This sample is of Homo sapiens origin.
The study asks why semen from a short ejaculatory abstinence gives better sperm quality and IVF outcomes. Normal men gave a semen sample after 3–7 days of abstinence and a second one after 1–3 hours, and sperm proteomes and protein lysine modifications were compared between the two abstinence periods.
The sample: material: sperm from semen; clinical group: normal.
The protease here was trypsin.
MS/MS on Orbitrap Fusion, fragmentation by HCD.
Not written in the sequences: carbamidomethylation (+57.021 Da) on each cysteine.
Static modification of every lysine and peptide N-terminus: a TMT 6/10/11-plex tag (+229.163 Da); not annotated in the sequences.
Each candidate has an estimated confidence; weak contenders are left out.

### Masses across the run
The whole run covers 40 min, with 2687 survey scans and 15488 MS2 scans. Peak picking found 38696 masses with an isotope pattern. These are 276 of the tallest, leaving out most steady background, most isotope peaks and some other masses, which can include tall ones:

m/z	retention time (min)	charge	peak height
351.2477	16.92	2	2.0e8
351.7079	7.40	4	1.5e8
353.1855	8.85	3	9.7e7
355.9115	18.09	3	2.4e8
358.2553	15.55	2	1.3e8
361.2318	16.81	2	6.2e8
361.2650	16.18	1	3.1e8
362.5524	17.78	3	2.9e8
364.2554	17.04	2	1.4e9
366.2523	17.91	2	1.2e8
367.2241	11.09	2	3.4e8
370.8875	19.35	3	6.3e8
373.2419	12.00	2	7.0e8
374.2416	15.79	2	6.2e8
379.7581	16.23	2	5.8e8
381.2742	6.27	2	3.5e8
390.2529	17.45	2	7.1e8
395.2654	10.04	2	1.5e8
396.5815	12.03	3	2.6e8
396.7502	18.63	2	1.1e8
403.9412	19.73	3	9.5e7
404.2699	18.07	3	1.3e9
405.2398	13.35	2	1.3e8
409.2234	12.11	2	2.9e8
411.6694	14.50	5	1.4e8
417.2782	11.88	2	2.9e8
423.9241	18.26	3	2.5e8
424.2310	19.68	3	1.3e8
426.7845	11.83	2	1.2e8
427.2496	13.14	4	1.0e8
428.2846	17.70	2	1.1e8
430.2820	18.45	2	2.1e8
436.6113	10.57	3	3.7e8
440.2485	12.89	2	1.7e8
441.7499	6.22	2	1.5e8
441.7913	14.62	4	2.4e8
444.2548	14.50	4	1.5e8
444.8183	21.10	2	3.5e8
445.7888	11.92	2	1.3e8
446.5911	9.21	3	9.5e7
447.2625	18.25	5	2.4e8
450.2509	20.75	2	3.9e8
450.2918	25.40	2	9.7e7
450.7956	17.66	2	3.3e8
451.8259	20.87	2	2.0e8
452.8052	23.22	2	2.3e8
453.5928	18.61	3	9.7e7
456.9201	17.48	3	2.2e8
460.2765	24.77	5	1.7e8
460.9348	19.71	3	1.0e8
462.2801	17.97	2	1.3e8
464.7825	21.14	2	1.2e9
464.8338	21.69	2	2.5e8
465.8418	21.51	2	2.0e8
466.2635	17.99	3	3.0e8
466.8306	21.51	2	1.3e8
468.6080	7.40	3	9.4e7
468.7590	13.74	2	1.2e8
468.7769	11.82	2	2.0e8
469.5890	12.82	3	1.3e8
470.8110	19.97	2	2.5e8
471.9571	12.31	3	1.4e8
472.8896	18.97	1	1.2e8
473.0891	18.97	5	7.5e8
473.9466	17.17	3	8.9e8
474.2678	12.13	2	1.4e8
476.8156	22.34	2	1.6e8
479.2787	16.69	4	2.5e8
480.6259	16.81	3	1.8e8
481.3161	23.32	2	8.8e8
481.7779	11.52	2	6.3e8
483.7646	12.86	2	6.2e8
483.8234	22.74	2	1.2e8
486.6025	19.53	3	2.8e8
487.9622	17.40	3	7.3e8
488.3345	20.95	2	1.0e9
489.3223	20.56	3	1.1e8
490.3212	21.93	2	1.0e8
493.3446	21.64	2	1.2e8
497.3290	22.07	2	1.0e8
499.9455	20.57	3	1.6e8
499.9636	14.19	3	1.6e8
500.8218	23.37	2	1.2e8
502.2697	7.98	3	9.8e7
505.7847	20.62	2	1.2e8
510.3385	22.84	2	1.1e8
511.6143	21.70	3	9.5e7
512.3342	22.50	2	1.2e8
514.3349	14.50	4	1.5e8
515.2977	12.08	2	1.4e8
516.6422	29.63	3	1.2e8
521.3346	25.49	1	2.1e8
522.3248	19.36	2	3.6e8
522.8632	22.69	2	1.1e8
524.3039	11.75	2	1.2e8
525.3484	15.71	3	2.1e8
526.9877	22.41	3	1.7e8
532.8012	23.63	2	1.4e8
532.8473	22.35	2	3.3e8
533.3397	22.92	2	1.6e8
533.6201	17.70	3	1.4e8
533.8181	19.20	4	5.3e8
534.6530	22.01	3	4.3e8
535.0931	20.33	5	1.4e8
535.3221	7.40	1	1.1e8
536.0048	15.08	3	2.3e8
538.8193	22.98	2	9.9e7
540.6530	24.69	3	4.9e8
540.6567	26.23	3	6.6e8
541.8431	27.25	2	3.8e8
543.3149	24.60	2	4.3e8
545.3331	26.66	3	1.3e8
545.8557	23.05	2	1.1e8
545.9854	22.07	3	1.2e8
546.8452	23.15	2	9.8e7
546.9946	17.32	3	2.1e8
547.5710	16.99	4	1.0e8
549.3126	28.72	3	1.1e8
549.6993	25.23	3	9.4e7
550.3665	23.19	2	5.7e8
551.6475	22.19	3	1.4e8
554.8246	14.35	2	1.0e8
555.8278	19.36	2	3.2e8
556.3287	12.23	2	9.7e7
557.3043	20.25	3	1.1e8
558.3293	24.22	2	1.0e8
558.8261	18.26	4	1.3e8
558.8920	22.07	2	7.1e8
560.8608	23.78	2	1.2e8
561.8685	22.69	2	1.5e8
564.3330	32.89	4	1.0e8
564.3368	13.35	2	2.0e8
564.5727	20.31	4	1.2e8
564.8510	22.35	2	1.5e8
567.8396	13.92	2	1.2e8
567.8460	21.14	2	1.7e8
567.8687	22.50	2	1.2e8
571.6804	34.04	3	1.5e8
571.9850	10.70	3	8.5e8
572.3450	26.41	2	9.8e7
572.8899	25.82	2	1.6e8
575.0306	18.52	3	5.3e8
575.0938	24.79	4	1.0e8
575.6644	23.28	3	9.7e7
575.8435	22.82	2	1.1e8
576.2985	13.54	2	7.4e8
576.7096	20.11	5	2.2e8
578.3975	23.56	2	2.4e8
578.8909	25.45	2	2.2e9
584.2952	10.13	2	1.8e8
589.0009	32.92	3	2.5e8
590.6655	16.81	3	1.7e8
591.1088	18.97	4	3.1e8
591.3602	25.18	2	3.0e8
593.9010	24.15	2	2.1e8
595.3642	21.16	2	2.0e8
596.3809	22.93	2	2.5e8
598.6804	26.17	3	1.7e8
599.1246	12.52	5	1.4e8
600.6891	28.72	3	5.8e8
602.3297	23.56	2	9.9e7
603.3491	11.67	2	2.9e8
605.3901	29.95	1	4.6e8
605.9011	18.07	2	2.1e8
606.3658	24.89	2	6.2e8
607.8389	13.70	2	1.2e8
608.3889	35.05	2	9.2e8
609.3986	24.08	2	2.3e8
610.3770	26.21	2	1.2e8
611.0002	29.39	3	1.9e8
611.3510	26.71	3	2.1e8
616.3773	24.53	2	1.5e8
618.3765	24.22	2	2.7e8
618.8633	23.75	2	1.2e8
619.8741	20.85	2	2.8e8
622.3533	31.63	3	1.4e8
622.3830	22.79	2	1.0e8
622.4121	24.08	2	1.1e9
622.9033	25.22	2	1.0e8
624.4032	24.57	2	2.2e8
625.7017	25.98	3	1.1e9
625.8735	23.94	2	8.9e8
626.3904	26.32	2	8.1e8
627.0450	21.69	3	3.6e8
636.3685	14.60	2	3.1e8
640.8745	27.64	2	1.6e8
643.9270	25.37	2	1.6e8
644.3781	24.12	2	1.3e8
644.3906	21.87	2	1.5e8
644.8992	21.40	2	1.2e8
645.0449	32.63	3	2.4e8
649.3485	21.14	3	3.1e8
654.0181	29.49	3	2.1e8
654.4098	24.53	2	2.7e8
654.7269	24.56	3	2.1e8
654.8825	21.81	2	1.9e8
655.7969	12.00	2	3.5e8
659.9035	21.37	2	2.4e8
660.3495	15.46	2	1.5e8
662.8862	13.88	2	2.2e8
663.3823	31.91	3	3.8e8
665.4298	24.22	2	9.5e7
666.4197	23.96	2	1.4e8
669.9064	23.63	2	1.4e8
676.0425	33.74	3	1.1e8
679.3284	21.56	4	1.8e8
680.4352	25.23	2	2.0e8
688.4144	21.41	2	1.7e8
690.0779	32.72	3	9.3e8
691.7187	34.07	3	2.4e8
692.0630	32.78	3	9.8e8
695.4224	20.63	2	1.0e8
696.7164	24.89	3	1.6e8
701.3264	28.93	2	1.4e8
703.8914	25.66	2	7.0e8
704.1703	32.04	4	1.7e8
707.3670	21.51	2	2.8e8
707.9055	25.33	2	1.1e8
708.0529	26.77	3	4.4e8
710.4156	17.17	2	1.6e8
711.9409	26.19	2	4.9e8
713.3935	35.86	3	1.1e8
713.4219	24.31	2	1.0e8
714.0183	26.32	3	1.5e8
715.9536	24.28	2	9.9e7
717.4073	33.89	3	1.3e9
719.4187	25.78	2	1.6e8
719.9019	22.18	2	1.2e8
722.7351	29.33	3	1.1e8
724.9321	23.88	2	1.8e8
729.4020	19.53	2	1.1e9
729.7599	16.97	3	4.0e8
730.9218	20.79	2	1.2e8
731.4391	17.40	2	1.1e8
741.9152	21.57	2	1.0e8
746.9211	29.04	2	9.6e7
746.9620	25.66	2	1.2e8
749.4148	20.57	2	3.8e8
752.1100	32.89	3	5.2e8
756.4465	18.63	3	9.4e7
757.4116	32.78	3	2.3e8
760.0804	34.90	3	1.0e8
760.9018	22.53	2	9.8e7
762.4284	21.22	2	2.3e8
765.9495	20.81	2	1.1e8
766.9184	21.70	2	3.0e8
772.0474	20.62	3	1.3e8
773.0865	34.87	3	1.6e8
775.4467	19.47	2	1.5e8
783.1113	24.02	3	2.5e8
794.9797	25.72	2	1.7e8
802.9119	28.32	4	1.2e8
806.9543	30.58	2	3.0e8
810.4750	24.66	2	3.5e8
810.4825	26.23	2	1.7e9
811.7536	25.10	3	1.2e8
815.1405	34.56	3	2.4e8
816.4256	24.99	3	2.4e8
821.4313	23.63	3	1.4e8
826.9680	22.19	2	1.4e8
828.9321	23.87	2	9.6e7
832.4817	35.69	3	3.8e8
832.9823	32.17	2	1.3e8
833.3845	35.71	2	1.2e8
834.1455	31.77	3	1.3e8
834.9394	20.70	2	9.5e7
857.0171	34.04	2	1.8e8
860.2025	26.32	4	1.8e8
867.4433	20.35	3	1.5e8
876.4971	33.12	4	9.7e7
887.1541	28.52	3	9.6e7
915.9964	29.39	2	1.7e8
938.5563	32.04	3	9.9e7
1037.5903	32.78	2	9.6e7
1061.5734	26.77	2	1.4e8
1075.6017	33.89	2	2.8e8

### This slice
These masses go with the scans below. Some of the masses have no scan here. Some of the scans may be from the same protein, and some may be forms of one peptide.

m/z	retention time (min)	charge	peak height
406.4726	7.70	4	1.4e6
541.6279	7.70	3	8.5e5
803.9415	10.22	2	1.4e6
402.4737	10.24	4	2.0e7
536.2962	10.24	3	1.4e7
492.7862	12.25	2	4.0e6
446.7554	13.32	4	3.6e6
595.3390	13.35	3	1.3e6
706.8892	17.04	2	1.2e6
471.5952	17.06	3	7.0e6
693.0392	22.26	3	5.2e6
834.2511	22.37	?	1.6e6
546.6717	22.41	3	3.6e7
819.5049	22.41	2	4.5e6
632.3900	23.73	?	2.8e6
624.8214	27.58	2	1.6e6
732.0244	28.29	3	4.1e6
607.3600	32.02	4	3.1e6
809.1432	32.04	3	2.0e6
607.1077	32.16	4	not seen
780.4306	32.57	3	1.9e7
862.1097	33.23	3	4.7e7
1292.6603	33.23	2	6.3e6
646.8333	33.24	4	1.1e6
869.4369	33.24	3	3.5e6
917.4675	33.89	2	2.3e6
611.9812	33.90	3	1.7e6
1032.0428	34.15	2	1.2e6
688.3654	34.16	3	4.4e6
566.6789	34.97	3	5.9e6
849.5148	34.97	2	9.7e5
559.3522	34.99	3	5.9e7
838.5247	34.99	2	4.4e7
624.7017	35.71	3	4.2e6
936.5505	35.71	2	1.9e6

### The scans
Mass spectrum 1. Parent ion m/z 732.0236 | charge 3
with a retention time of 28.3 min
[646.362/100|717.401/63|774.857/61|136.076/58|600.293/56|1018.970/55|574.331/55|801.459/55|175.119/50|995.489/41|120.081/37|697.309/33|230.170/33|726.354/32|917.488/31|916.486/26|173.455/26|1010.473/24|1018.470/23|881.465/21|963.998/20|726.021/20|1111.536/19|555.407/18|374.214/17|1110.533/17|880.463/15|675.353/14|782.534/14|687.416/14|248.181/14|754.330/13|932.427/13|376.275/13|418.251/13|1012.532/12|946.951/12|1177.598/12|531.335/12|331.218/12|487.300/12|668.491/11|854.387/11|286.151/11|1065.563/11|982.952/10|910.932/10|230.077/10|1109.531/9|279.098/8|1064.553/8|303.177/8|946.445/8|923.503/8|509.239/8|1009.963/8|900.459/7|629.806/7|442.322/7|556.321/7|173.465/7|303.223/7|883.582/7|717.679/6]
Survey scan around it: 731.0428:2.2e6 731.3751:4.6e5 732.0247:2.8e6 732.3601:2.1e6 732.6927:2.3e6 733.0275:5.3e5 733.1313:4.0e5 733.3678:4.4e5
Plausible peptides: no reliable match

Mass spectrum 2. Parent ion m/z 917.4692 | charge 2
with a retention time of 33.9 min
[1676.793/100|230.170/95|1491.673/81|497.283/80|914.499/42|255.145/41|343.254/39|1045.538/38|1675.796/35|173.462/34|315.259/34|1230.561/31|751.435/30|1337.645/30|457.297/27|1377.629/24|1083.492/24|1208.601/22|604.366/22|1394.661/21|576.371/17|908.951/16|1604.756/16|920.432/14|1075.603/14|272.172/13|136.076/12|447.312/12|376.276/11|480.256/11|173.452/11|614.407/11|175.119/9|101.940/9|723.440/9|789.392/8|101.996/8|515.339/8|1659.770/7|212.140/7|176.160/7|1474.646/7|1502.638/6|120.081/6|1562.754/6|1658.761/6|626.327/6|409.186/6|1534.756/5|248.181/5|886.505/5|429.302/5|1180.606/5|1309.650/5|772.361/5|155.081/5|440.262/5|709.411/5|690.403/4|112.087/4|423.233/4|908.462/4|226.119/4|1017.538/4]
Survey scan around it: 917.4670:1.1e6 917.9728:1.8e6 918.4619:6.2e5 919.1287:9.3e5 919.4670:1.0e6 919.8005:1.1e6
Plausible peptides:
- INFFYMYEGPAPR | 0.99
Matched peaks: [(112.087, "immonium R-NH3"), (120.081, "immonium F"), (136.076, "immonium Y"), (155.081, "int(GP)"), (175.119, "y1"), (226.119, "int(GPA)"), (230.170, "cleaved tag"), (255.145, "y2-NH3"), (272.172, "y2"), (315.259, "a1"), (343.254, "b1"), (409.186, "int(NFF)"), (423.233, "y4-NH3"), (429.302, "a2"), (440.262, "y4"), (457.297, "b2"), (480.256, "y5-NH3"), (497.283, "y5"), (576.371, "a3"), (604.366, "b3"), (626.327, "y6"), (723.440, "a4"), (751.435, "b4"), (772.361, "y7-NH3"), (789.392, "y7"), (886.505, "a5"), (908.462, "prec-H2O^2+"), (908.951, "prec-NH3^2+"), (914.499, "b5"), (920.432, "y8"), (1017.538, "a6"), (1045.538, "b6"), (1083.492, "y9"), (1180.606, "a7"), (1208.601, "b7"), (1230.561, "y10"), (1309.650, "a8"), (1337.645, "b8"), (1377.629, "y11"), (1394.661, "b9"), (1474.646, "y12-NH3"), (1491.673, "y12"), (1534.756, "a11"), (1562.754, "b11")]

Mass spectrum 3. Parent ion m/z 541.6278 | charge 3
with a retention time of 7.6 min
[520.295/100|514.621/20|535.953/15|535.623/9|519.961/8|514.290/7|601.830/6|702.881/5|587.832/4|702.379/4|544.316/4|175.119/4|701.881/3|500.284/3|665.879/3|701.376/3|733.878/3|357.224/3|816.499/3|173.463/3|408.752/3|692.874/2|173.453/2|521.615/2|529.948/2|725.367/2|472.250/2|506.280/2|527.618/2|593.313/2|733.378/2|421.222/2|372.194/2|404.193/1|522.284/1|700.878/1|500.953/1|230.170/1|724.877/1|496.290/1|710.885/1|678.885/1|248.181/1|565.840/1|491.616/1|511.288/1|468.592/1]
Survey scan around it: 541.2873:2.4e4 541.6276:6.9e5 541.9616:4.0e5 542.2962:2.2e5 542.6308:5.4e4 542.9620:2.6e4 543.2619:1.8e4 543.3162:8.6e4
Plausible peptides:
- NKDRDDM(ox)VR | 0.98
Matched peaks: [(175.119, "y1"), (230.170, "cleaved tag"), (357.224, "y3-CH4SO"), (372.194, "y6-CH4SO^2+"), (404.193, "y6^2+"), (408.752, "b3^2+"), (421.222, "y3"), (472.250, "y4-CH4SO"), (520.295, "prec-CH4SO^3+"), (535.623, "prec-H2O^3+"), (535.953, "prec-NH3^3+"), (544.316, "b5^2+"), (593.313, "b6-NH3^2+"), (601.830, "b6^2+"), (724.877, "b8^2+"), (816.499, "b3")]

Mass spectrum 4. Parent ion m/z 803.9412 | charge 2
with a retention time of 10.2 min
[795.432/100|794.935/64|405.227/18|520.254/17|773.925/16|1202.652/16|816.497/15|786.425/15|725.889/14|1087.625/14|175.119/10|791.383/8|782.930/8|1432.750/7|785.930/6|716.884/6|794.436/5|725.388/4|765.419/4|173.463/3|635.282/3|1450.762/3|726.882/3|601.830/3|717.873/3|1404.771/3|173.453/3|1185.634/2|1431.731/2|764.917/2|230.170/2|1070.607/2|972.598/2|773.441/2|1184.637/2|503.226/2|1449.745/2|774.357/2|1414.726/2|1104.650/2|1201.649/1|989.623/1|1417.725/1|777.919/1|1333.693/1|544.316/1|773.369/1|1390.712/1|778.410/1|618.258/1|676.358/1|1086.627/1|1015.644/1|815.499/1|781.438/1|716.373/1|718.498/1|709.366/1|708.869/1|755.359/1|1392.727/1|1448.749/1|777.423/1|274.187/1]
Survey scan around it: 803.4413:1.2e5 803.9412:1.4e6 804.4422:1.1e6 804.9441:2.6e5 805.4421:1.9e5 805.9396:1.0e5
Relative to scan 3, the neutral mass is about 15.99 Da lighter. Recurring here: scan 3's b3, b5^2+, b6^2+ and y1. Shifted by that mass, divided by the ion's charge: that scan's b8^2+ to 716.884, y3 to 405.227.
Plausible peptides:
- NKDRDDMVR | 0.99
Matched peaks: [(175.119, "y1"), (230.170, "cleaved tag"), (274.187, "y2"), (405.227, "y3"), (503.226, "y4-NH3"), (520.254, "y4"), (544.316, "b5^2+"), (601.830, "b6^2+"), (618.258, "y5-NH3"), (635.282, "y5"), (716.884, "b8^2+"), (773.369, "y6-H2O"), (774.357, "y6-NH3"), (791.383, "y6"), (794.935, "prec-H2O^2+"), (795.432, "prec-NH3^2+"), (816.497, "b3"), (972.598, "b4"), (1070.607, "b5-NH3"), (1087.625, "b5"), (1184.637, "b6-H2O"), (1185.634, "b6-NH3"), (1202.652, "b6"), (1333.693, "b7"), (1404.771, "a8"), (1432.750, "b8")]

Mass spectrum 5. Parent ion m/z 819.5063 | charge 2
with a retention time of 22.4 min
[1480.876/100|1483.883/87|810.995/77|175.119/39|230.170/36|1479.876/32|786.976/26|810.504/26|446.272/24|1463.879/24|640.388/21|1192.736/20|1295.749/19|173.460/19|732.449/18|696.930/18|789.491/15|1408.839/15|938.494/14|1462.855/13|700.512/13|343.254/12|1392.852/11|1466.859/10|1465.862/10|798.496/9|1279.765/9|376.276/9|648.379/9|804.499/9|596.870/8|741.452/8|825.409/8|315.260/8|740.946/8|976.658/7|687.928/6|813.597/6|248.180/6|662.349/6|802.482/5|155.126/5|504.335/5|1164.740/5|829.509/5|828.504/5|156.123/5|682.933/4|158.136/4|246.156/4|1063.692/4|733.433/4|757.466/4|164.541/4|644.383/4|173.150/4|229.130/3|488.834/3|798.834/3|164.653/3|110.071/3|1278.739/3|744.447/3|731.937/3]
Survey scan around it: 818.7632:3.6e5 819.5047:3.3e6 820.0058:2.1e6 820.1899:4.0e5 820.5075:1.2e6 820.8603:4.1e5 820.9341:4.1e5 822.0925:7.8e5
Plausible peptides:
- IKLYSESLAR | 0.99
Matched peaks: [(175.119, "y1"), (229.130, "y2-NH3"), (230.170, "cleaved tag"), (246.156, "y2"), (315.260, "a1"), (343.254, "b1"), (446.272, "y4"), (596.870, "b6^2+"), (640.388, "b7^2+"), (648.379, "y9^2+"), (662.349, "y6"), (687.928, "b8-H2O^2+"), (696.930, "b8^2+"), (700.512, "b2"), (732.449, "b9^2+"), (810.504, "prec-H2O^2+"), (810.995, "prec-NH3^2+"), (813.597, "b3"), (825.409, "y7"), (938.494, "y8"), (976.658, "b4"), (1063.692, "b5"), (1164.740, "a6"), (1192.736, "b6"), (1279.765, "b7"), (1295.749, "y9"), (1392.852, "b8"), (1463.879, "b9")]

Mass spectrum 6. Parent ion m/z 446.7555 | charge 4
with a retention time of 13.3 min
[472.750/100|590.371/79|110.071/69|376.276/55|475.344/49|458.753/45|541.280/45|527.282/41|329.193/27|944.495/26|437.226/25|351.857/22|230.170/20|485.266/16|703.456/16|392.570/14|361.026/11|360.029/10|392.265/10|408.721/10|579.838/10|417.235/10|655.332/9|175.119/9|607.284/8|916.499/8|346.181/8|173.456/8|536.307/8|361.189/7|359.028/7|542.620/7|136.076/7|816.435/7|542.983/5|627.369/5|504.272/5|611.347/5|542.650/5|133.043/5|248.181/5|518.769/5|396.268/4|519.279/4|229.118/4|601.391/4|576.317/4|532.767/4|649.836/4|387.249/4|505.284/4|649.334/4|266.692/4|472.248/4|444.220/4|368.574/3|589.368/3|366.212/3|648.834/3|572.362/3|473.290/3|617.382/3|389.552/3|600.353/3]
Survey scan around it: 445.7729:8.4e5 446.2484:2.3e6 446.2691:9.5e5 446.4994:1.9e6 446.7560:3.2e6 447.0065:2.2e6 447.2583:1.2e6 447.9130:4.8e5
Plausible peptides:
- RQNMGQHLDVK | 0.99
Matched peaks: [(110.071, "immonium H"), (229.118, "int(LD)"), (230.170, "cleaved tag"), (361.189, "b7^3+"), (376.276, "y1"), (408.721, "b5^2+"), (437.226, "b9^3+"), (472.750, "b6^2+"), (475.344, "y2"), (532.767, "b7-NH3^2+"), (541.280, "b7^2+"), (572.362, "y3-H2O"), (590.371, "y3"), (611.347, "b3-NH3"), (655.332, "b9^2+"), (703.456, "y4"), (816.435, "b5"), (916.499, "a6"), (944.495, "b6")]

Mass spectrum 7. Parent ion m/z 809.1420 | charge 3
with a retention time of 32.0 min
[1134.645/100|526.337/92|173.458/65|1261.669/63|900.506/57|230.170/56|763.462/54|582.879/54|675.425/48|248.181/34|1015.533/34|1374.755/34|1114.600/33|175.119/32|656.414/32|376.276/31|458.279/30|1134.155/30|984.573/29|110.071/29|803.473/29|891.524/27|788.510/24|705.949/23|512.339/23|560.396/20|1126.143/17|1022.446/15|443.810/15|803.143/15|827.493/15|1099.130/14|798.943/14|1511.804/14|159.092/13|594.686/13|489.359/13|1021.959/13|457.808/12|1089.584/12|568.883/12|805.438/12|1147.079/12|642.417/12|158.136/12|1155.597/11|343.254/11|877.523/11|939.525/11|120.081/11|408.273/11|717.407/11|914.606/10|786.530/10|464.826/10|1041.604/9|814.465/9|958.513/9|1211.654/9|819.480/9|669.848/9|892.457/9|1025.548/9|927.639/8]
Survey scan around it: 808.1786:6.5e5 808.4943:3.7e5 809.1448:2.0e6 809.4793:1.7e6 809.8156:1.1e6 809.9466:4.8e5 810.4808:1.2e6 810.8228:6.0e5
Plausible peptides:
- IDKVHLFVDQQWLAVR | 0.99
Matched peaks: [(110.071, "immonium H"), (120.081, "immonium F"), (159.092, "immonium W"), (175.119, "y1"), (230.170, "cleaved tag"), (343.254, "b1"), (408.273, "b3^2+"), (457.808, "b4^2+"), (458.279, "b2"), (526.337, "b5^2+"), (582.879, "b6^2+"), (656.414, "b7^2+"), (705.949, "b8^2+"), (763.462, "b9^2+"), (803.143, "prec-H2O^3+"), (803.473, "prec-NH3^3+"), (827.493, "b10^2+"), (891.524, "b11^2+"), (900.506, "y7"), (914.606, "b4"), (1015.533, "y8"), (1114.600, "y9"), (1261.669, "y10"), (1374.755, "y11"), (1511.804, "y12")]

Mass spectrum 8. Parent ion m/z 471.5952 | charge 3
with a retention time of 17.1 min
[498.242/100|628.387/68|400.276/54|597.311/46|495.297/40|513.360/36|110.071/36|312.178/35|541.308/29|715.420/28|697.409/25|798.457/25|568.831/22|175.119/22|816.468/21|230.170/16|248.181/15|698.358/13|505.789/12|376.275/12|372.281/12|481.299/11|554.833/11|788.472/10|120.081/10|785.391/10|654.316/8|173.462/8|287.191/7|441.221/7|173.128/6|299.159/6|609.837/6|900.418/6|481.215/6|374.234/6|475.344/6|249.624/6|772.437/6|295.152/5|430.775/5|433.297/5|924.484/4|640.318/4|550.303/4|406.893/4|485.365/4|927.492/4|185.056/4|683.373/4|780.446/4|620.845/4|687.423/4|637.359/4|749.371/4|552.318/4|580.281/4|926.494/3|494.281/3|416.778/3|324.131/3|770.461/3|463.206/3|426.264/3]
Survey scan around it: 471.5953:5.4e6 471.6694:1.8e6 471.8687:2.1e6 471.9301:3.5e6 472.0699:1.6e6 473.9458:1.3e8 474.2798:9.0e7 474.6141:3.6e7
Plausible peptides:
- GIIDSTVGEHR | 0.99
Matched peaks: [(110.071, "immonium H"), (175.119, "y1"), (230.170, "cleaved tag"), (249.624, "y4^2+"), (287.191, "b1"), (295.152, "y2-NH3"), (299.159, "y5^2+"), (312.178, "y2"), (324.131, "int(GEH)"), (372.281, "a2"), (400.276, "b2"), (441.221, "y3"), (481.215, "y4-NH3"), (485.365, "a3"), (498.242, "y4"), (513.360, "b3"), (580.281, "y5-NH3"), (597.311, "y5"), (628.387, "b4"), (687.423, "a5"), (697.409, "b5-H2O"), (698.358, "y6"), (715.420, "b5"), (785.391, "y7"), (788.472, "a6"), (798.457, "b6-H2O"), (816.468, "b6"), (900.418, "y8")]

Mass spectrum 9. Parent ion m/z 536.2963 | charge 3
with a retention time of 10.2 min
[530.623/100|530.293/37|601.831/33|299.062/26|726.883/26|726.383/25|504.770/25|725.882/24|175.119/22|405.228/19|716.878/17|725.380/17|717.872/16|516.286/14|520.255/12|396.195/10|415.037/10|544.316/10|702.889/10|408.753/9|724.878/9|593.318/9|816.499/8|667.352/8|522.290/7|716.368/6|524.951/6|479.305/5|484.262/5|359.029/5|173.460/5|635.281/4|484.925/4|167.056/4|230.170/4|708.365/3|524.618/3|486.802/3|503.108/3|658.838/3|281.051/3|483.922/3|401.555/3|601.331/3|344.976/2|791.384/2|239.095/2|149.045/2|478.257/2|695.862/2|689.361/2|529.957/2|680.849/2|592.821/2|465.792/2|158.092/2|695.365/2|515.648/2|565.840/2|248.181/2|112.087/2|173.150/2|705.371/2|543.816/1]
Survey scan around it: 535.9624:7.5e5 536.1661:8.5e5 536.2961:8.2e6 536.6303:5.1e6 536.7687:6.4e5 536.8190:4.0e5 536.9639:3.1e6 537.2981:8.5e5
Same neutral mass as scan 4, at another charge and at about the same time. Shared peaks include scan 4's b5^2+, b6^2+, b8^2+, y1, y3, y4, y5 and y6.
Plausible peptides:
- NKDRDDMVR | 0.99
Matched peaks: [(112.087, "immonium R-NH3"), (158.092, "y1-NH3"), (175.119, "y1"), (230.170, "cleaved tag"), (396.195, "y6^2+"), (405.228, "y3"), (408.753, "b3^2+"), (486.802, "b4^2+"), (520.255, "y4"), (530.293, "prec-H2O^3+"), (530.623, "prec-NH3^3+"), (544.316, "b5^2+"), (592.821, "b6-H2O^2+"), (593.318, "b6-NH3^2+"), (601.831, "b6^2+"), (635.281, "y5"), (658.838, "b7-NH3^2+"), (667.352, "b7^2+"), (708.365, "b8-NH3^2+"), (716.878, "b8^2+"), (791.384, "y6"), (816.499, "b3")]

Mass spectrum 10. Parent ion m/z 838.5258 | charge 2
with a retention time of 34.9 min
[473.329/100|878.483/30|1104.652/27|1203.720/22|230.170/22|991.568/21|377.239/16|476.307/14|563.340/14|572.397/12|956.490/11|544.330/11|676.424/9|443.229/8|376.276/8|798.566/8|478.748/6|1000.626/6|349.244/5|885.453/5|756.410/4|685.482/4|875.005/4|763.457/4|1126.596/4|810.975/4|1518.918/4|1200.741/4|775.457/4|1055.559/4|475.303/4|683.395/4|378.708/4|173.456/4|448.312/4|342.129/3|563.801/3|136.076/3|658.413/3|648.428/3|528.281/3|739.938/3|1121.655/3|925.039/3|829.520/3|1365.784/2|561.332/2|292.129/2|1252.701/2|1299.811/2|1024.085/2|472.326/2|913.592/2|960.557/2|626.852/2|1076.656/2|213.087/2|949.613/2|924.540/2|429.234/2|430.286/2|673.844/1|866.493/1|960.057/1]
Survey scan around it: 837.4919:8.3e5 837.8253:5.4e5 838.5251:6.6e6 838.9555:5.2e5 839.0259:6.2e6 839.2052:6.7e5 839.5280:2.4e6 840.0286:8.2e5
Plausible peptides:
- FVSISDLLVPK | 0.99
Matched peaks: [(230.170, "cleaved tag"), (349.244, "a1"), (376.276, "y1"), (377.239, "b1"), (429.234, "int(ISDL)"), (448.312, "a2"), (473.329, "y2"), (476.307, "b2"), (563.340, "b3"), (572.397, "y3"), (648.428, "a4"), (658.413, "b4-H2O"), (676.424, "b4"), (685.482, "y4"), (763.457, "b5"), (798.566, "y5"), (829.520, "prec-H2O^2+"), (878.483, "b6"), (913.592, "y6"), (991.568, "b7"), (1000.626, "y7"), (1076.656, "a8"), (1104.652, "b8"), (1200.741, "y9"), (1203.720, "b9"), (1299.811, "y10")]

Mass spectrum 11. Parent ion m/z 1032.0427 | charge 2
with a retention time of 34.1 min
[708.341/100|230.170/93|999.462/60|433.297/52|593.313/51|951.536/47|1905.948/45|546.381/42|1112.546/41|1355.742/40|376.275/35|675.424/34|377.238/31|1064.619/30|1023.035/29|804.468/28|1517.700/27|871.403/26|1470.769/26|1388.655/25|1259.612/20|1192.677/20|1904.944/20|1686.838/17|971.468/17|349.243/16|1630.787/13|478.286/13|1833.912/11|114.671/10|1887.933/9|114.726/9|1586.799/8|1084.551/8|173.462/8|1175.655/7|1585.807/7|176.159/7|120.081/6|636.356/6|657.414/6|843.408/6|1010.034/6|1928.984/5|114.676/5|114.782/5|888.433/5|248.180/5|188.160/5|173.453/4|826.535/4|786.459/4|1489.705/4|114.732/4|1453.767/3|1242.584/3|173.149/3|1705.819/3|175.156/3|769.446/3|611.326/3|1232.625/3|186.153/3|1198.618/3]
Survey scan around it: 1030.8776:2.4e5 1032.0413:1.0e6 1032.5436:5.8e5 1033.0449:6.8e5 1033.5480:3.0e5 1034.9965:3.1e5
Plausible peptides:
- FTDDYQLFEELGK | 0.99
Matched peaks: [(120.081, "immonium F"), (230.170, "cleaved tag"), (349.243, "a1"), (376.275, "y1"), (377.238, "b1"), (433.297, "y2"), (478.286, "b2"), (546.381, "y3"), (593.313, "b3"), (657.414, "y4-H2O"), (675.424, "y4"), (708.341, "b4"), (786.459, "y5-H2O"), (804.468, "y5"), (843.408, "a5"), (871.403, "b5"), (951.536, "y6"), (971.468, "a6"), (999.462, "b6"), (1023.035, "prec-H2O^2+"), (1064.619, "y7"), (1084.551, "a7"), (1112.546, "b7"), (1175.655, "y8-NH3"), (1192.677, "y8"), (1242.584, "b8-NH3"), (1259.612, "b8"), (1355.742, "y9"), (1388.655, "b9"), (1470.769, "y10"), (1489.705, "a10"), (1517.700, "b10"), (1585.807, "y11"), (1586.799, "y11 M+1"), (1630.787, "b11"), (1686.838, "y12")]

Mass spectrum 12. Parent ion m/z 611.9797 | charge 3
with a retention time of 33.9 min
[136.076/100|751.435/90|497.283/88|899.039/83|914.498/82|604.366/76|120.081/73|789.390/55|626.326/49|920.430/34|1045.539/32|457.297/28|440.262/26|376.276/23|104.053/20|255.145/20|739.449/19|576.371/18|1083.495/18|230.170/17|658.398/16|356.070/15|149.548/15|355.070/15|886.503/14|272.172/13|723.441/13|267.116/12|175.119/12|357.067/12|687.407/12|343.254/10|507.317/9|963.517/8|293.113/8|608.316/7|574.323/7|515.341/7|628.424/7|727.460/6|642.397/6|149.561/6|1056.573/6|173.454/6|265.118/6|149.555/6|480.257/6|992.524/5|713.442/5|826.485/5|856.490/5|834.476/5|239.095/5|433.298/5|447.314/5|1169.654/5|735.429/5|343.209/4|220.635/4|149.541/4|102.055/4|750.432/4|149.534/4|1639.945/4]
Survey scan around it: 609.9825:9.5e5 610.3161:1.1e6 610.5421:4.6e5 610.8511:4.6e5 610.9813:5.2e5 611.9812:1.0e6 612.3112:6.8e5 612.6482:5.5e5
Same neutral mass as scan 2, at another charge and at about the same time. The peaks in common include scan 2's y1, y2, y4, y5, y6, y7, y8 and y9.
Plausible peptides:
- INFFYMYEGPAPR | 0.99
Matched peaks: [(102.055, "immonium E"), (104.053, "immonium M"), (120.081, "immonium F"), (136.076, "immonium Y"), (175.119, "y1"), (220.635, "y4^2+"), (230.170, "cleaved tag"), (255.145, "y2-NH3"), (265.118, "int(YE-CO)"), (272.172, "y2"), (293.113, "int(YE)"), (343.209, "y3"), (343.254, "b1"), (440.262, "y4"), (457.297, "b2"), (480.257, "y5-NH3"), (497.283, "y5"), (576.371, "a3"), (604.366, "b3"), (608.316, "y6-H2O"), (626.326, "y6"), (723.441, "a4"), (751.435, "b4"), (789.390, "y7"), (886.503, "a5"), (914.498, "b5"), (920.430, "y8"), (1045.539, "b6"), (1083.495, "y9")]

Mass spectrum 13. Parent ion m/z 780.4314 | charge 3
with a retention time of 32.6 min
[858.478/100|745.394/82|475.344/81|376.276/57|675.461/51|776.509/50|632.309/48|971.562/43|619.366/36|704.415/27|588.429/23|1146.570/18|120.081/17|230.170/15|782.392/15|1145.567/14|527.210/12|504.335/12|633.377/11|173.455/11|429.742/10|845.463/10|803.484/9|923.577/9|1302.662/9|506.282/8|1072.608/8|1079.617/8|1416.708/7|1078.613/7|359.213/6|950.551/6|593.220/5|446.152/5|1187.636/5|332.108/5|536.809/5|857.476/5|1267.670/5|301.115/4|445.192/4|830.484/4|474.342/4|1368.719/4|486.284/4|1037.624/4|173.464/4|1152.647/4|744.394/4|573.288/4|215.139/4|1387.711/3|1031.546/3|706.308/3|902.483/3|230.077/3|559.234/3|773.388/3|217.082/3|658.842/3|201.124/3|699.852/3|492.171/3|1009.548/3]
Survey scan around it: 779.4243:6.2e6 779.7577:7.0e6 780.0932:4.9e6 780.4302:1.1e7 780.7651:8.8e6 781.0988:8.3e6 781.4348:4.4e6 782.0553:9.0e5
Plausible peptides:
- EASDIILTDDNFTSIVK | 0.99
Matched peaks: [(120.081, "immonium F"), (201.124, "int(SI)"), (215.139, "int(LT)"), (217.082, "int(TD)"), (230.077, "int(DN)"), (230.170, "cleaved tag"), (332.108, "int(TDD)"), (359.213, "b1"), (376.276, "y1"), (445.192, "int(LTDD)"), (446.152, "int(TDDN)"), (475.344, "y2"), (492.171, "int(DDNF)"), (588.429, "y3"), (632.309, "b4"), (675.461, "y4"), (745.394, "b5"), (776.509, "y5"), (830.484, "a6"), (858.478, "b6"), (923.577, "y6"), (971.562, "b7"), (1037.624, "y7"), (1072.608, "b8"), (1152.647, "y8"), (1187.636, "b9"), (1267.670, "y9"), (1302.662, "b10"), (1368.719, "y10"), (1416.708, "b11")]

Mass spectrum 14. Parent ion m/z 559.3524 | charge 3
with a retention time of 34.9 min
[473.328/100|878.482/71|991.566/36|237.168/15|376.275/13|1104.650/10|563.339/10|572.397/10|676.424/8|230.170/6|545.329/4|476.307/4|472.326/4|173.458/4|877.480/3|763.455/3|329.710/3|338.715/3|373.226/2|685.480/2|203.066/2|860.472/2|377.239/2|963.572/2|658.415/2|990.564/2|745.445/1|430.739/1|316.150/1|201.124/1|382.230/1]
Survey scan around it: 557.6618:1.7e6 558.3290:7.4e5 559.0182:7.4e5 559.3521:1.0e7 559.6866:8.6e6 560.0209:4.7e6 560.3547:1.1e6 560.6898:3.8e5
The same neutral mass as scan 10, at another charge and at about the same time. Recurring here: that scan's b5, b6, b7, b8, y1, y2, y3 and y4.
Plausible peptides:
- FVSISDLLVPK | 0.99
Matched peaks: [(201.124, "int(SI)"), (203.066, "int(SD)"), (230.170, "cleaved tag"), (237.168, "y2^2+"), (316.150, "int(ISD)"), (376.275, "y1"), (377.239, "b1"), (473.328, "y2"), (476.307, "b2"), (545.329, "b3-H2O"), (563.339, "b3"), (572.397, "y3"), (658.415, "b4-H2O"), (676.424, "b4"), (685.480, "y4"), (745.445, "b5-H2O"), (763.455, "b5"), (860.472, "b6-H2O"), (878.482, "b6"), (963.572, "a7"), (991.566, "b7"), (1104.650, "b8")]

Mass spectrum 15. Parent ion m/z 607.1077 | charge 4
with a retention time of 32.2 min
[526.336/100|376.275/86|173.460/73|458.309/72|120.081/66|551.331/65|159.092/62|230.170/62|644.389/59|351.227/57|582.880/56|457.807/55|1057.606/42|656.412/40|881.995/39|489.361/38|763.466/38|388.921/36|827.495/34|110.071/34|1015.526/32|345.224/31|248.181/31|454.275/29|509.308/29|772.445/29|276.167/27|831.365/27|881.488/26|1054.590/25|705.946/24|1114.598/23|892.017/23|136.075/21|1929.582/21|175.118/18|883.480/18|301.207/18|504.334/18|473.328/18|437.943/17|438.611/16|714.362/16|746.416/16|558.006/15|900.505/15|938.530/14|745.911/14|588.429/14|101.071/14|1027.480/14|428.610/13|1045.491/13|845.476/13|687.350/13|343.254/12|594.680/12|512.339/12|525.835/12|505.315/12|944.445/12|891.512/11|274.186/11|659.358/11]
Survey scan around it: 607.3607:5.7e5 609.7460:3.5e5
The same neutral mass as scan 7, in a different charge state and at about the same time. The peaks in common include that scan's b8^2+, b9^2+, b10^2+, b11^2+, y1, y7, y8 and y9.
Plausible peptides:
- IDKVHLFVDQQWLAVR | 0.99
Matched peaks: [(101.071, "immonium Q"), (110.071, "immonium H"), (120.081, "immonium F"), (159.092, "immonium W"), (175.118, "y1"), (230.170, "cleaved tag"), (274.186, "y2"), (343.254, "b1"), (345.224, "y3"), (351.227, "b5^3+"), (388.921, "b6^3+"), (437.943, "b7^3+"), (457.807, "b4^2+"), (458.309, "y4"), (509.308, "b9^3+"), (526.336, "b5^2+"), (582.880, "b6^2+"), (594.680, "b11^3+"), (644.389, "y5"), (656.412, "b7^2+"), (705.946, "b8^2+"), (763.466, "b9^2+"), (772.445, "y6"), (827.495, "b10^2+"), (883.480, "y7-NH3"), (891.512, "b11^2+"), (892.017, "b11^2+ M+1"), (900.505, "y7"), (1015.526, "y8"), (1114.598, "y9")]

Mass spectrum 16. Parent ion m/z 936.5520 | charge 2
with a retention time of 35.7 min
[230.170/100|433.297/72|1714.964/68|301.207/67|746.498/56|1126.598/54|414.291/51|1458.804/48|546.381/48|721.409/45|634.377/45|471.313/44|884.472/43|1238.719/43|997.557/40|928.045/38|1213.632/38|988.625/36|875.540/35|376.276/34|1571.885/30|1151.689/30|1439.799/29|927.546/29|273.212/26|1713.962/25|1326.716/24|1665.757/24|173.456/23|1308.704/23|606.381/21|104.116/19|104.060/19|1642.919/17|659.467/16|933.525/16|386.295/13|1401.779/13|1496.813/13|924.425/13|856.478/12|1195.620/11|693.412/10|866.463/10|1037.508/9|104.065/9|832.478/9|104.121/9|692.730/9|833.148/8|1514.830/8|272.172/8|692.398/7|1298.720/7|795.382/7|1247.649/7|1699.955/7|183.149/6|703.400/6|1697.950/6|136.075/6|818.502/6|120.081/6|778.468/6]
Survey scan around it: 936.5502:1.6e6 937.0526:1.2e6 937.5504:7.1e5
Plausible peptides:
- ALGYSYLESLLGK | 0.99
Matched peaks: [(136.075, "immonium Y"), (230.170, "cleaved tag"), (273.212, "a1"), (301.207, "b1"), (376.276, "y1"), (386.295, "a2"), (414.291, "b2"), (433.297, "y2"), (471.313, "b3"), (546.381, "y3"), (606.381, "a4"), (634.377, "b4"), (659.467, "y4"), (693.412, "a5"), (703.400, "b5-H2O"), (721.409, "b5"), (746.498, "y5"), (856.478, "a6"), (866.463, "b6-H2O"), (875.540, "y6"), (884.472, "b6"), (927.546, "prec-H2O^2+"), (928.045, "prec-H2O^2+ M+1"), (988.625, "y7"), (997.557, "b7"), (1126.598, "b8"), (1151.689, "y8"), (1195.620, "b9-H2O"), (1213.632, "b9"), (1238.719, "y9"), (1298.720, "a10"), (1308.704, "b10-H2O"), (1326.716, "b10"), (1401.779, "y10"), (1439.799, "b11"), (1458.804, "y11"), (1496.813, "b12"), (1571.885, "y12")]

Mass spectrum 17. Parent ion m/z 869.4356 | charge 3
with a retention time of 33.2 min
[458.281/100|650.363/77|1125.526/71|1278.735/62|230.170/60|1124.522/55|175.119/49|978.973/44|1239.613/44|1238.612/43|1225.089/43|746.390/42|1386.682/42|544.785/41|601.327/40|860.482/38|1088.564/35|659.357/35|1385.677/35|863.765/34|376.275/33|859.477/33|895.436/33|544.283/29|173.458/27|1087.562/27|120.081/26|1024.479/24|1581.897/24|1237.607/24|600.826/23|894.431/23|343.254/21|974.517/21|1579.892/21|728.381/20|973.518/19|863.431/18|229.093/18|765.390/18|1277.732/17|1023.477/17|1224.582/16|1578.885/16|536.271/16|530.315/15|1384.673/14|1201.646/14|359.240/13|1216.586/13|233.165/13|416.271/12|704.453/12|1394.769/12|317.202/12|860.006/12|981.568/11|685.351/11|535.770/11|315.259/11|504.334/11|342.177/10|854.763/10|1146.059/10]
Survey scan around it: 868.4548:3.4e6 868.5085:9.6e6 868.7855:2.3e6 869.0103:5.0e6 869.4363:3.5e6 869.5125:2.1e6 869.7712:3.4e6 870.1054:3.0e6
Plausible peptides: no confident match

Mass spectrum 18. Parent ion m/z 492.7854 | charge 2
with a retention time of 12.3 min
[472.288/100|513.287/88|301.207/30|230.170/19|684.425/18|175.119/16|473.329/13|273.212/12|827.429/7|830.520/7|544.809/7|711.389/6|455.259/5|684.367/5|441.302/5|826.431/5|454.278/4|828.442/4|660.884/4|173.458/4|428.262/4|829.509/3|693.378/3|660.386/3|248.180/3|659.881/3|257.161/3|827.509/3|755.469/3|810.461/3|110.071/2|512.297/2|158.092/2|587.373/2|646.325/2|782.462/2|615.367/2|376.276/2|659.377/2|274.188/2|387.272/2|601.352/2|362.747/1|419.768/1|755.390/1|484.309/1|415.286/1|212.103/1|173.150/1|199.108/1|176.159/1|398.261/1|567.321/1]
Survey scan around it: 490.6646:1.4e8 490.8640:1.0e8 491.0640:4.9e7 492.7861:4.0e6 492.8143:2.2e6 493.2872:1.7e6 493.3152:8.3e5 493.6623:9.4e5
Plausible peptides:
- APDPTVR | 0.90
Matched peaks: [(158.092, "y1-NH3"), (175.119, "y1"), (199.108, "int(PT)"), (230.170, "cleaved tag"), (257.161, "y2-NH3"), (273.212, "a1"), (274.188, "y2"), (301.207, "b1"), (398.261, "b2"), (454.278, "y4-H2O"), (455.259, "y4-NH3"), (472.288, "y4"), (513.287, "b3"), (684.367, "y6"), (693.378, "b5-H2O"), (711.389, "b5"), (782.462, "a6"), (810.461, "b6")]

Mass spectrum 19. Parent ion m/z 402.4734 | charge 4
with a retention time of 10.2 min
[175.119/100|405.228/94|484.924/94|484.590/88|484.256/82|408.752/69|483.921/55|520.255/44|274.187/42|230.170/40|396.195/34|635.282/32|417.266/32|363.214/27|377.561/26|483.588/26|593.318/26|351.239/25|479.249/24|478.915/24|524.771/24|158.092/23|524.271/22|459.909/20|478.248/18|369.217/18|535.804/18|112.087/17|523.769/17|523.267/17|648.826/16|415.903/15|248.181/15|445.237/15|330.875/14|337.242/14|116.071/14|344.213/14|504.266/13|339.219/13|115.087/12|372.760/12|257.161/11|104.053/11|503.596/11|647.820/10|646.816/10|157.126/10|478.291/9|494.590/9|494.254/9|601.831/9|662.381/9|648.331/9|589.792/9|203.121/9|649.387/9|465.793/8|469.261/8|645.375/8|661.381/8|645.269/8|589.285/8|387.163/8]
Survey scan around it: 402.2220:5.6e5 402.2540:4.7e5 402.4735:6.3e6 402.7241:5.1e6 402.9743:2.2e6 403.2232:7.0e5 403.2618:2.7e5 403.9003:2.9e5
Same neutral mass as scan 9, at another charge and at about the same time. Recurring here: scan 9's b3^2+, b6^2+, y1, y3, y4, y5 and y6^2+.
Plausible peptides:
- NKDRDDMVR | 0.99
Matched peaks: [(104.053, "immonium M"), (112.087, "immonium R-NH3"), (158.092, "y1-NH3"), (175.119, "y1"), (230.170, "cleaved tag"), (257.161, "y2-NH3"), (274.187, "y2"), (344.213, "b1"), (351.239, "b2^2+"), (363.214, "b5^3+"), (387.163, "int(DRD)"), (396.195, "y6^2+"), (405.228, "y3"), (408.752, "b3^2+"), (445.237, "b7^3+"), (478.291, "b4-NH3^2+"), (520.255, "y4"), (535.804, "b5-NH3^2+"), (593.318, "b6-NH3^2+"), (601.831, "b6^2+"), (635.282, "y5")]

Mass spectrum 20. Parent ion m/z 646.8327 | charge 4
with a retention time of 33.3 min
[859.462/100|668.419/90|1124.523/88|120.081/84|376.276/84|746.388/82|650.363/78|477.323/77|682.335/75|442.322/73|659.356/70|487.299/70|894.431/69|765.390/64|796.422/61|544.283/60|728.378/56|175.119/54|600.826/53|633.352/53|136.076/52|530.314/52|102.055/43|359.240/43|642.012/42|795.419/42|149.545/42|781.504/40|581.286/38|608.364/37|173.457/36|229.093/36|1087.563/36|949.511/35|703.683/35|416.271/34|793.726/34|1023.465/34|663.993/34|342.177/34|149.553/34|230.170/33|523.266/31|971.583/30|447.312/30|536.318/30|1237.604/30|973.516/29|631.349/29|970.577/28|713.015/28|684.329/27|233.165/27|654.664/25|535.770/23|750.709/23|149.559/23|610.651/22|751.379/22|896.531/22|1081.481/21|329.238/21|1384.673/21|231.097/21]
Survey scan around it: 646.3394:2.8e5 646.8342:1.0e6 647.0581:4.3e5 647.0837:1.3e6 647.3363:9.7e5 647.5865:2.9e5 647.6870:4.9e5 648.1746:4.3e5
Plausible peptides:
- SVNESLNNLFITEEDYQALR | 0.98
Matched peaks: [(102.055, "immonium E"), (120.081, "immonium F"), (136.076, "immonium Y"), (175.119, "y1"), (229.093, "int(NN)"), (230.170, "cleaved tag"), (231.097, "int(TE)"), (342.177, "int(LNN)"), (359.240, "y3"), (416.271, "b2"), (487.299, "y4"), (530.314, "b3"), (650.363, "y5"), (659.356, "b4"), (684.329, "y11-NH3^2+"), (728.378, "b5-H2O"), (746.388, "b5"), (765.390, "y6"), (894.431, "y7"), (973.516, "b7"), (1023.465, "y8"), (1087.563, "b8"), (1124.523, "y9"), (1237.604, "y10"), (1384.673, "y11")]

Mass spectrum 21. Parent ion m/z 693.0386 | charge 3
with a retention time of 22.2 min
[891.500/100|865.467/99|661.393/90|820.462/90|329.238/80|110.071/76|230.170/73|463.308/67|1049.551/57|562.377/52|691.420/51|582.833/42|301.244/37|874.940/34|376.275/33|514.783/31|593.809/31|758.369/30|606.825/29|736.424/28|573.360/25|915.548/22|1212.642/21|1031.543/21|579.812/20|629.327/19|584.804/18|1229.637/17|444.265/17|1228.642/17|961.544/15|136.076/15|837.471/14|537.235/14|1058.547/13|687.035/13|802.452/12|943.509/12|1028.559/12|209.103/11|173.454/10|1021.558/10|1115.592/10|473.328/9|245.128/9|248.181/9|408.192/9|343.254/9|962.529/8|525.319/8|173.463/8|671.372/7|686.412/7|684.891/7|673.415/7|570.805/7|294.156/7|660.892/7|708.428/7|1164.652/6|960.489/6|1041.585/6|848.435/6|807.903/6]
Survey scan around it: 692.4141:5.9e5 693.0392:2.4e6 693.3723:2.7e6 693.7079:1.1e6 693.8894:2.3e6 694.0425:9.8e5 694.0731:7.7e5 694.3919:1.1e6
Plausible peptides:
- VPFYEPSHAEEVSK | 0.99
Matched peaks: [(110.071, "immonium H"), (136.076, "immonium Y"), (209.103, "int(HA)"), (230.170, "cleaved tag"), (245.128, "int(PF)"), (301.244, "a1"), (329.238, "b1"), (376.275, "y1"), (408.192, "int(PFY)"), (463.308, "y2"), (514.783, "y7^2+"), (537.235, "int(PFYE)"), (562.377, "y3"), (573.360, "b3"), (584.804, "b8-H2O^2+"), (593.809, "b8^2+"), (606.825, "y9^2+"), (629.327, "b9^2+"), (673.415, "y4-H2O"), (687.035, "prec-H2O^3+"), (691.420, "y4"), (708.428, "a4"), (736.424, "b4"), (758.369, "b11^2+"), (802.452, "y5-H2O"), (807.903, "b12^2+"), (820.462, "y5"), (837.471, "a5"), (865.467, "b5"), (874.940, "y13^2+"), (891.500, "y6"), (1021.558, "a7"), (1028.559, "y7"), (1031.543, "b7-H2O"), (1049.551, "b7"), (1115.592, "y8"), (1212.642, "y9")]

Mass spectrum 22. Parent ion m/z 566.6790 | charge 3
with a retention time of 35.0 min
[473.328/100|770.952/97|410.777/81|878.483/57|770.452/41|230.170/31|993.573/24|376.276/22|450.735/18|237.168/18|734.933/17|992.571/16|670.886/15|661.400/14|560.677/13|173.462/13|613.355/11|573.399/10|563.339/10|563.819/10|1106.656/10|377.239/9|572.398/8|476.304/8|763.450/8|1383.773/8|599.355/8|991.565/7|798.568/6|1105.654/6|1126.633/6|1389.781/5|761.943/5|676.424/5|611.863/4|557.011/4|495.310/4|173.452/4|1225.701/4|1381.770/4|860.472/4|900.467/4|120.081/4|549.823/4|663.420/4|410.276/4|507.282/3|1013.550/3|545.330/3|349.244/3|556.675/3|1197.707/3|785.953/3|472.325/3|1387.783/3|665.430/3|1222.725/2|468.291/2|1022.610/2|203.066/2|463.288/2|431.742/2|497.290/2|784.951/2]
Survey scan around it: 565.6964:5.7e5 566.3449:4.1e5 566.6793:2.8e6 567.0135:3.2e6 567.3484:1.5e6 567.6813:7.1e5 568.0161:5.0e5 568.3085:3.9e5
Compared with scan 10, this peptide measures about 21.98 Da heavier. Recurring here: that scan's b2, b3, b4, b5, y1, y2, y3 and y5. Shifted by that mass: scan 10's b6 to 900.467, b7 to 1013.550, b8 to 1126.633, b9 to 1225.701, y7 to 1022.610.
Plausible peptides:
- FVSISDLLVPK plus a sodium ion in place of a proton (+21.982 Da), site not determined | 0.90
Matched peaks: [(120.081, "immonium F"), (230.170, "cleaved tag"), (237.168, "y2^2+"), (349.244, "a1"), (376.276, "y1"), (377.239, "b1"), (468.291, "y6^2+"), (473.328, "y2"), (476.304, "b2"), (545.330, "b3-H2O"), (560.677, "prec-H2O^3+"), (563.339, "b3"), (572.398, "y3"), (611.863, "y9^2+"), (661.400, "y10^2+"), (676.424, "b4"), (763.450, "b5"), (798.568, "y5"), (900.467, "b6"), (1013.550, "b7"), (1022.610, "y7"), (1126.633, "b8"), (1197.707, "a9"), (1222.725, "y9"), (1225.701, "b9")]

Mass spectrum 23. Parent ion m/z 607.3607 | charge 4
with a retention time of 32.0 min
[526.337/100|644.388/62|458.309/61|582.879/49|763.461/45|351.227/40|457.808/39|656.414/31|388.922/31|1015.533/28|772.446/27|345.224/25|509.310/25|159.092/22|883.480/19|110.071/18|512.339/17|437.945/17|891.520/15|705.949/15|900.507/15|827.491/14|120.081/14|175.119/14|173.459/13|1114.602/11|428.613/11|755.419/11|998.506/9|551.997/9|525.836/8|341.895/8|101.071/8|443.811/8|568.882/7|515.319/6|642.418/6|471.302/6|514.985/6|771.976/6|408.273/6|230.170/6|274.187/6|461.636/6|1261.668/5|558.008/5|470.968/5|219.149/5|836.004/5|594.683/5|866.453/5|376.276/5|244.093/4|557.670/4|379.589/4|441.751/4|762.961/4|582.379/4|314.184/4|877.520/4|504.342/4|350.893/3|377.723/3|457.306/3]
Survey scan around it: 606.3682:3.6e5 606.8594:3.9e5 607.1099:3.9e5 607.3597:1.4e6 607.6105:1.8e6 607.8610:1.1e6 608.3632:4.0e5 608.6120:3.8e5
Plausible peptides:
- IDKVHLFVDQQWLAVR picked at isotope +1 | 0.99
Matched peaks: [(101.071, "immonium Q"), (110.071, "immonium H"), (120.081, "immonium F"), (159.092, "immonium W"), (175.119, "y1"), (230.170, "cleaved tag"), (244.093, "int(DQ)"), (274.187, "y2"), (314.184, "y5-NH3^2+"), (345.224, "y3"), (351.227, "b5^3+"), (388.922, "b6^3+"), (408.273, "b3^2+"), (437.945, "b7^3+"), (457.808, "b4^2+"), (458.309, "y4"), (470.968, "b8^3+"), (471.302, "b8^3+ M+1"), (509.310, "b9^3+"), (526.337, "b5^2+"), (551.997, "b10^3+"), (582.879, "b6^2+"), (594.683, "b11^3+"), (644.388, "y5"), (656.414, "b7^2+"), (705.949, "b8^2+"), (755.419, "y6-NH3"), (763.461, "b9^2+"), (772.446, "y6"), (827.491, "b10^2+"), (883.480, "y7-NH3"), (891.520, "b11^2+"), (900.507, "y7"), (998.506, "y8-NH3"), (1015.533, "y8"), (1114.602, "y9"), (1261.668, "y10")]

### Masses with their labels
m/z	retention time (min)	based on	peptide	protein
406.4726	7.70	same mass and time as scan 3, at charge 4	NKDRDDM(ox)VR	ATP2B4
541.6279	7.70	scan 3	NKDRDDM(ox)VR	ATP2B4
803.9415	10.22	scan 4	NKDRDDMVR	ATP2B4
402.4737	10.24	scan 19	NKDRDDMVR	ATP2B4
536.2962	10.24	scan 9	NKDRDDMVR	ATP2B4
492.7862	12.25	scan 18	APDPTVR	MROH1
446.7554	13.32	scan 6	RQNMGQHLDVK	ATP2B4
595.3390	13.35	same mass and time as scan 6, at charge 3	RQNMGQHLDVK	ATP2B4
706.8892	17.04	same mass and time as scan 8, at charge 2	GIIDSTVGEHR	ATP2B4
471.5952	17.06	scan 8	GIIDSTVGEHR	ATP2B4
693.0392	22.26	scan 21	VPFYEPSHAEEVSK	ENPP3
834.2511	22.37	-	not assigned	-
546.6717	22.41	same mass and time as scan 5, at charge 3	IKLYSESLAR	GDI2 (or a close relative)
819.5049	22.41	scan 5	IKLYSESLAR	GDI2 (or a close relative)
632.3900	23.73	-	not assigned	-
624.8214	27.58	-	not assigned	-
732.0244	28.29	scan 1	not assigned	-
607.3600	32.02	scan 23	IDKVHLFVDQQWLAVR picked at isotope +1	ENPP3
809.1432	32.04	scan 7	IDKVHLFVDQQWLAVR	ENPP3
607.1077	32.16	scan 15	IDKVHLFVDQQWLAVR	ENPP3
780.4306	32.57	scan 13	EASDIILTDDNFTSIVK	ATP2B4 (or a close relative)
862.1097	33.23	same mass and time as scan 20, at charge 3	SVNESLNNLFITEEDYQALR	CLTC
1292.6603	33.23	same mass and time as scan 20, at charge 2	SVNESLNNLFITEEDYQALR	CLTC
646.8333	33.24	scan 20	SVNESLNNLFITEEDYQALR	CLTC
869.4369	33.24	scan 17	not assigned	-
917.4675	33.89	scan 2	INFFYMYEGPAPR	ENPP3
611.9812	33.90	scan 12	INFFYMYEGPAPR	ENPP3
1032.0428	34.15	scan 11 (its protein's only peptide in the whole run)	FTDDYQLFEELGK	CAMK2G (rests on one peptide)
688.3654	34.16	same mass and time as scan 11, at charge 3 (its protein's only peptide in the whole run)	FTDDYQLFEELGK	CAMK2G (rests on one peptide)
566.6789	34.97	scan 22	FVSISDLLVPK, carrying a sodium ion in place of a proton (+21.982 Da) at an undetermined site	GDI2
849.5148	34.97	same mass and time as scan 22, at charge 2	FVSISDLLVPK with a sodium ion in place of a proton (+21.982 Da) (unlocalised)	GDI2
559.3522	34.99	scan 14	FVSISDLLVPK	GDI2
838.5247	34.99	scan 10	FVSISDLLVPK	GDI2
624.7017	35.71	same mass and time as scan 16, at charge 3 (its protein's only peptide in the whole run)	ALGYSYLESLLGK	OTUB2 (rests on one peptide)
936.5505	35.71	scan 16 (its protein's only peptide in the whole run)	ALGYSYLESLLGK	OTUB2 (rests on one peptide)

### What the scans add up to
- Scans 2, 7, 12, 15, 21 and 23: 3 peptides of Ectonucleotide pyrophosphatase/phosphodiesterase family member 3 (ENPP3, O14638). These scans cover residues 393-405, 456-471 and 545-558 of its 875 residues.
- Scans 3, 4, 6, 8, 9, 13 and 19: 4 peptides of Plasma membrane calcium-transporting ATPase 4 (ATP2B4, P23634). These scans cover residues 616-624, 767-777, 812-828 and 1122-1132 of its 1241 residues. 1 of the peptides could also come from a close relative.
- Scans 5, 10, 14 and 22: 2 peptides of Rab GDP dissociation inhibitor beta (GDI2, P50395). These scans cover residues 209-218 and 380-390 of its 445 residues. 1 of the peptides could also come from a close relative.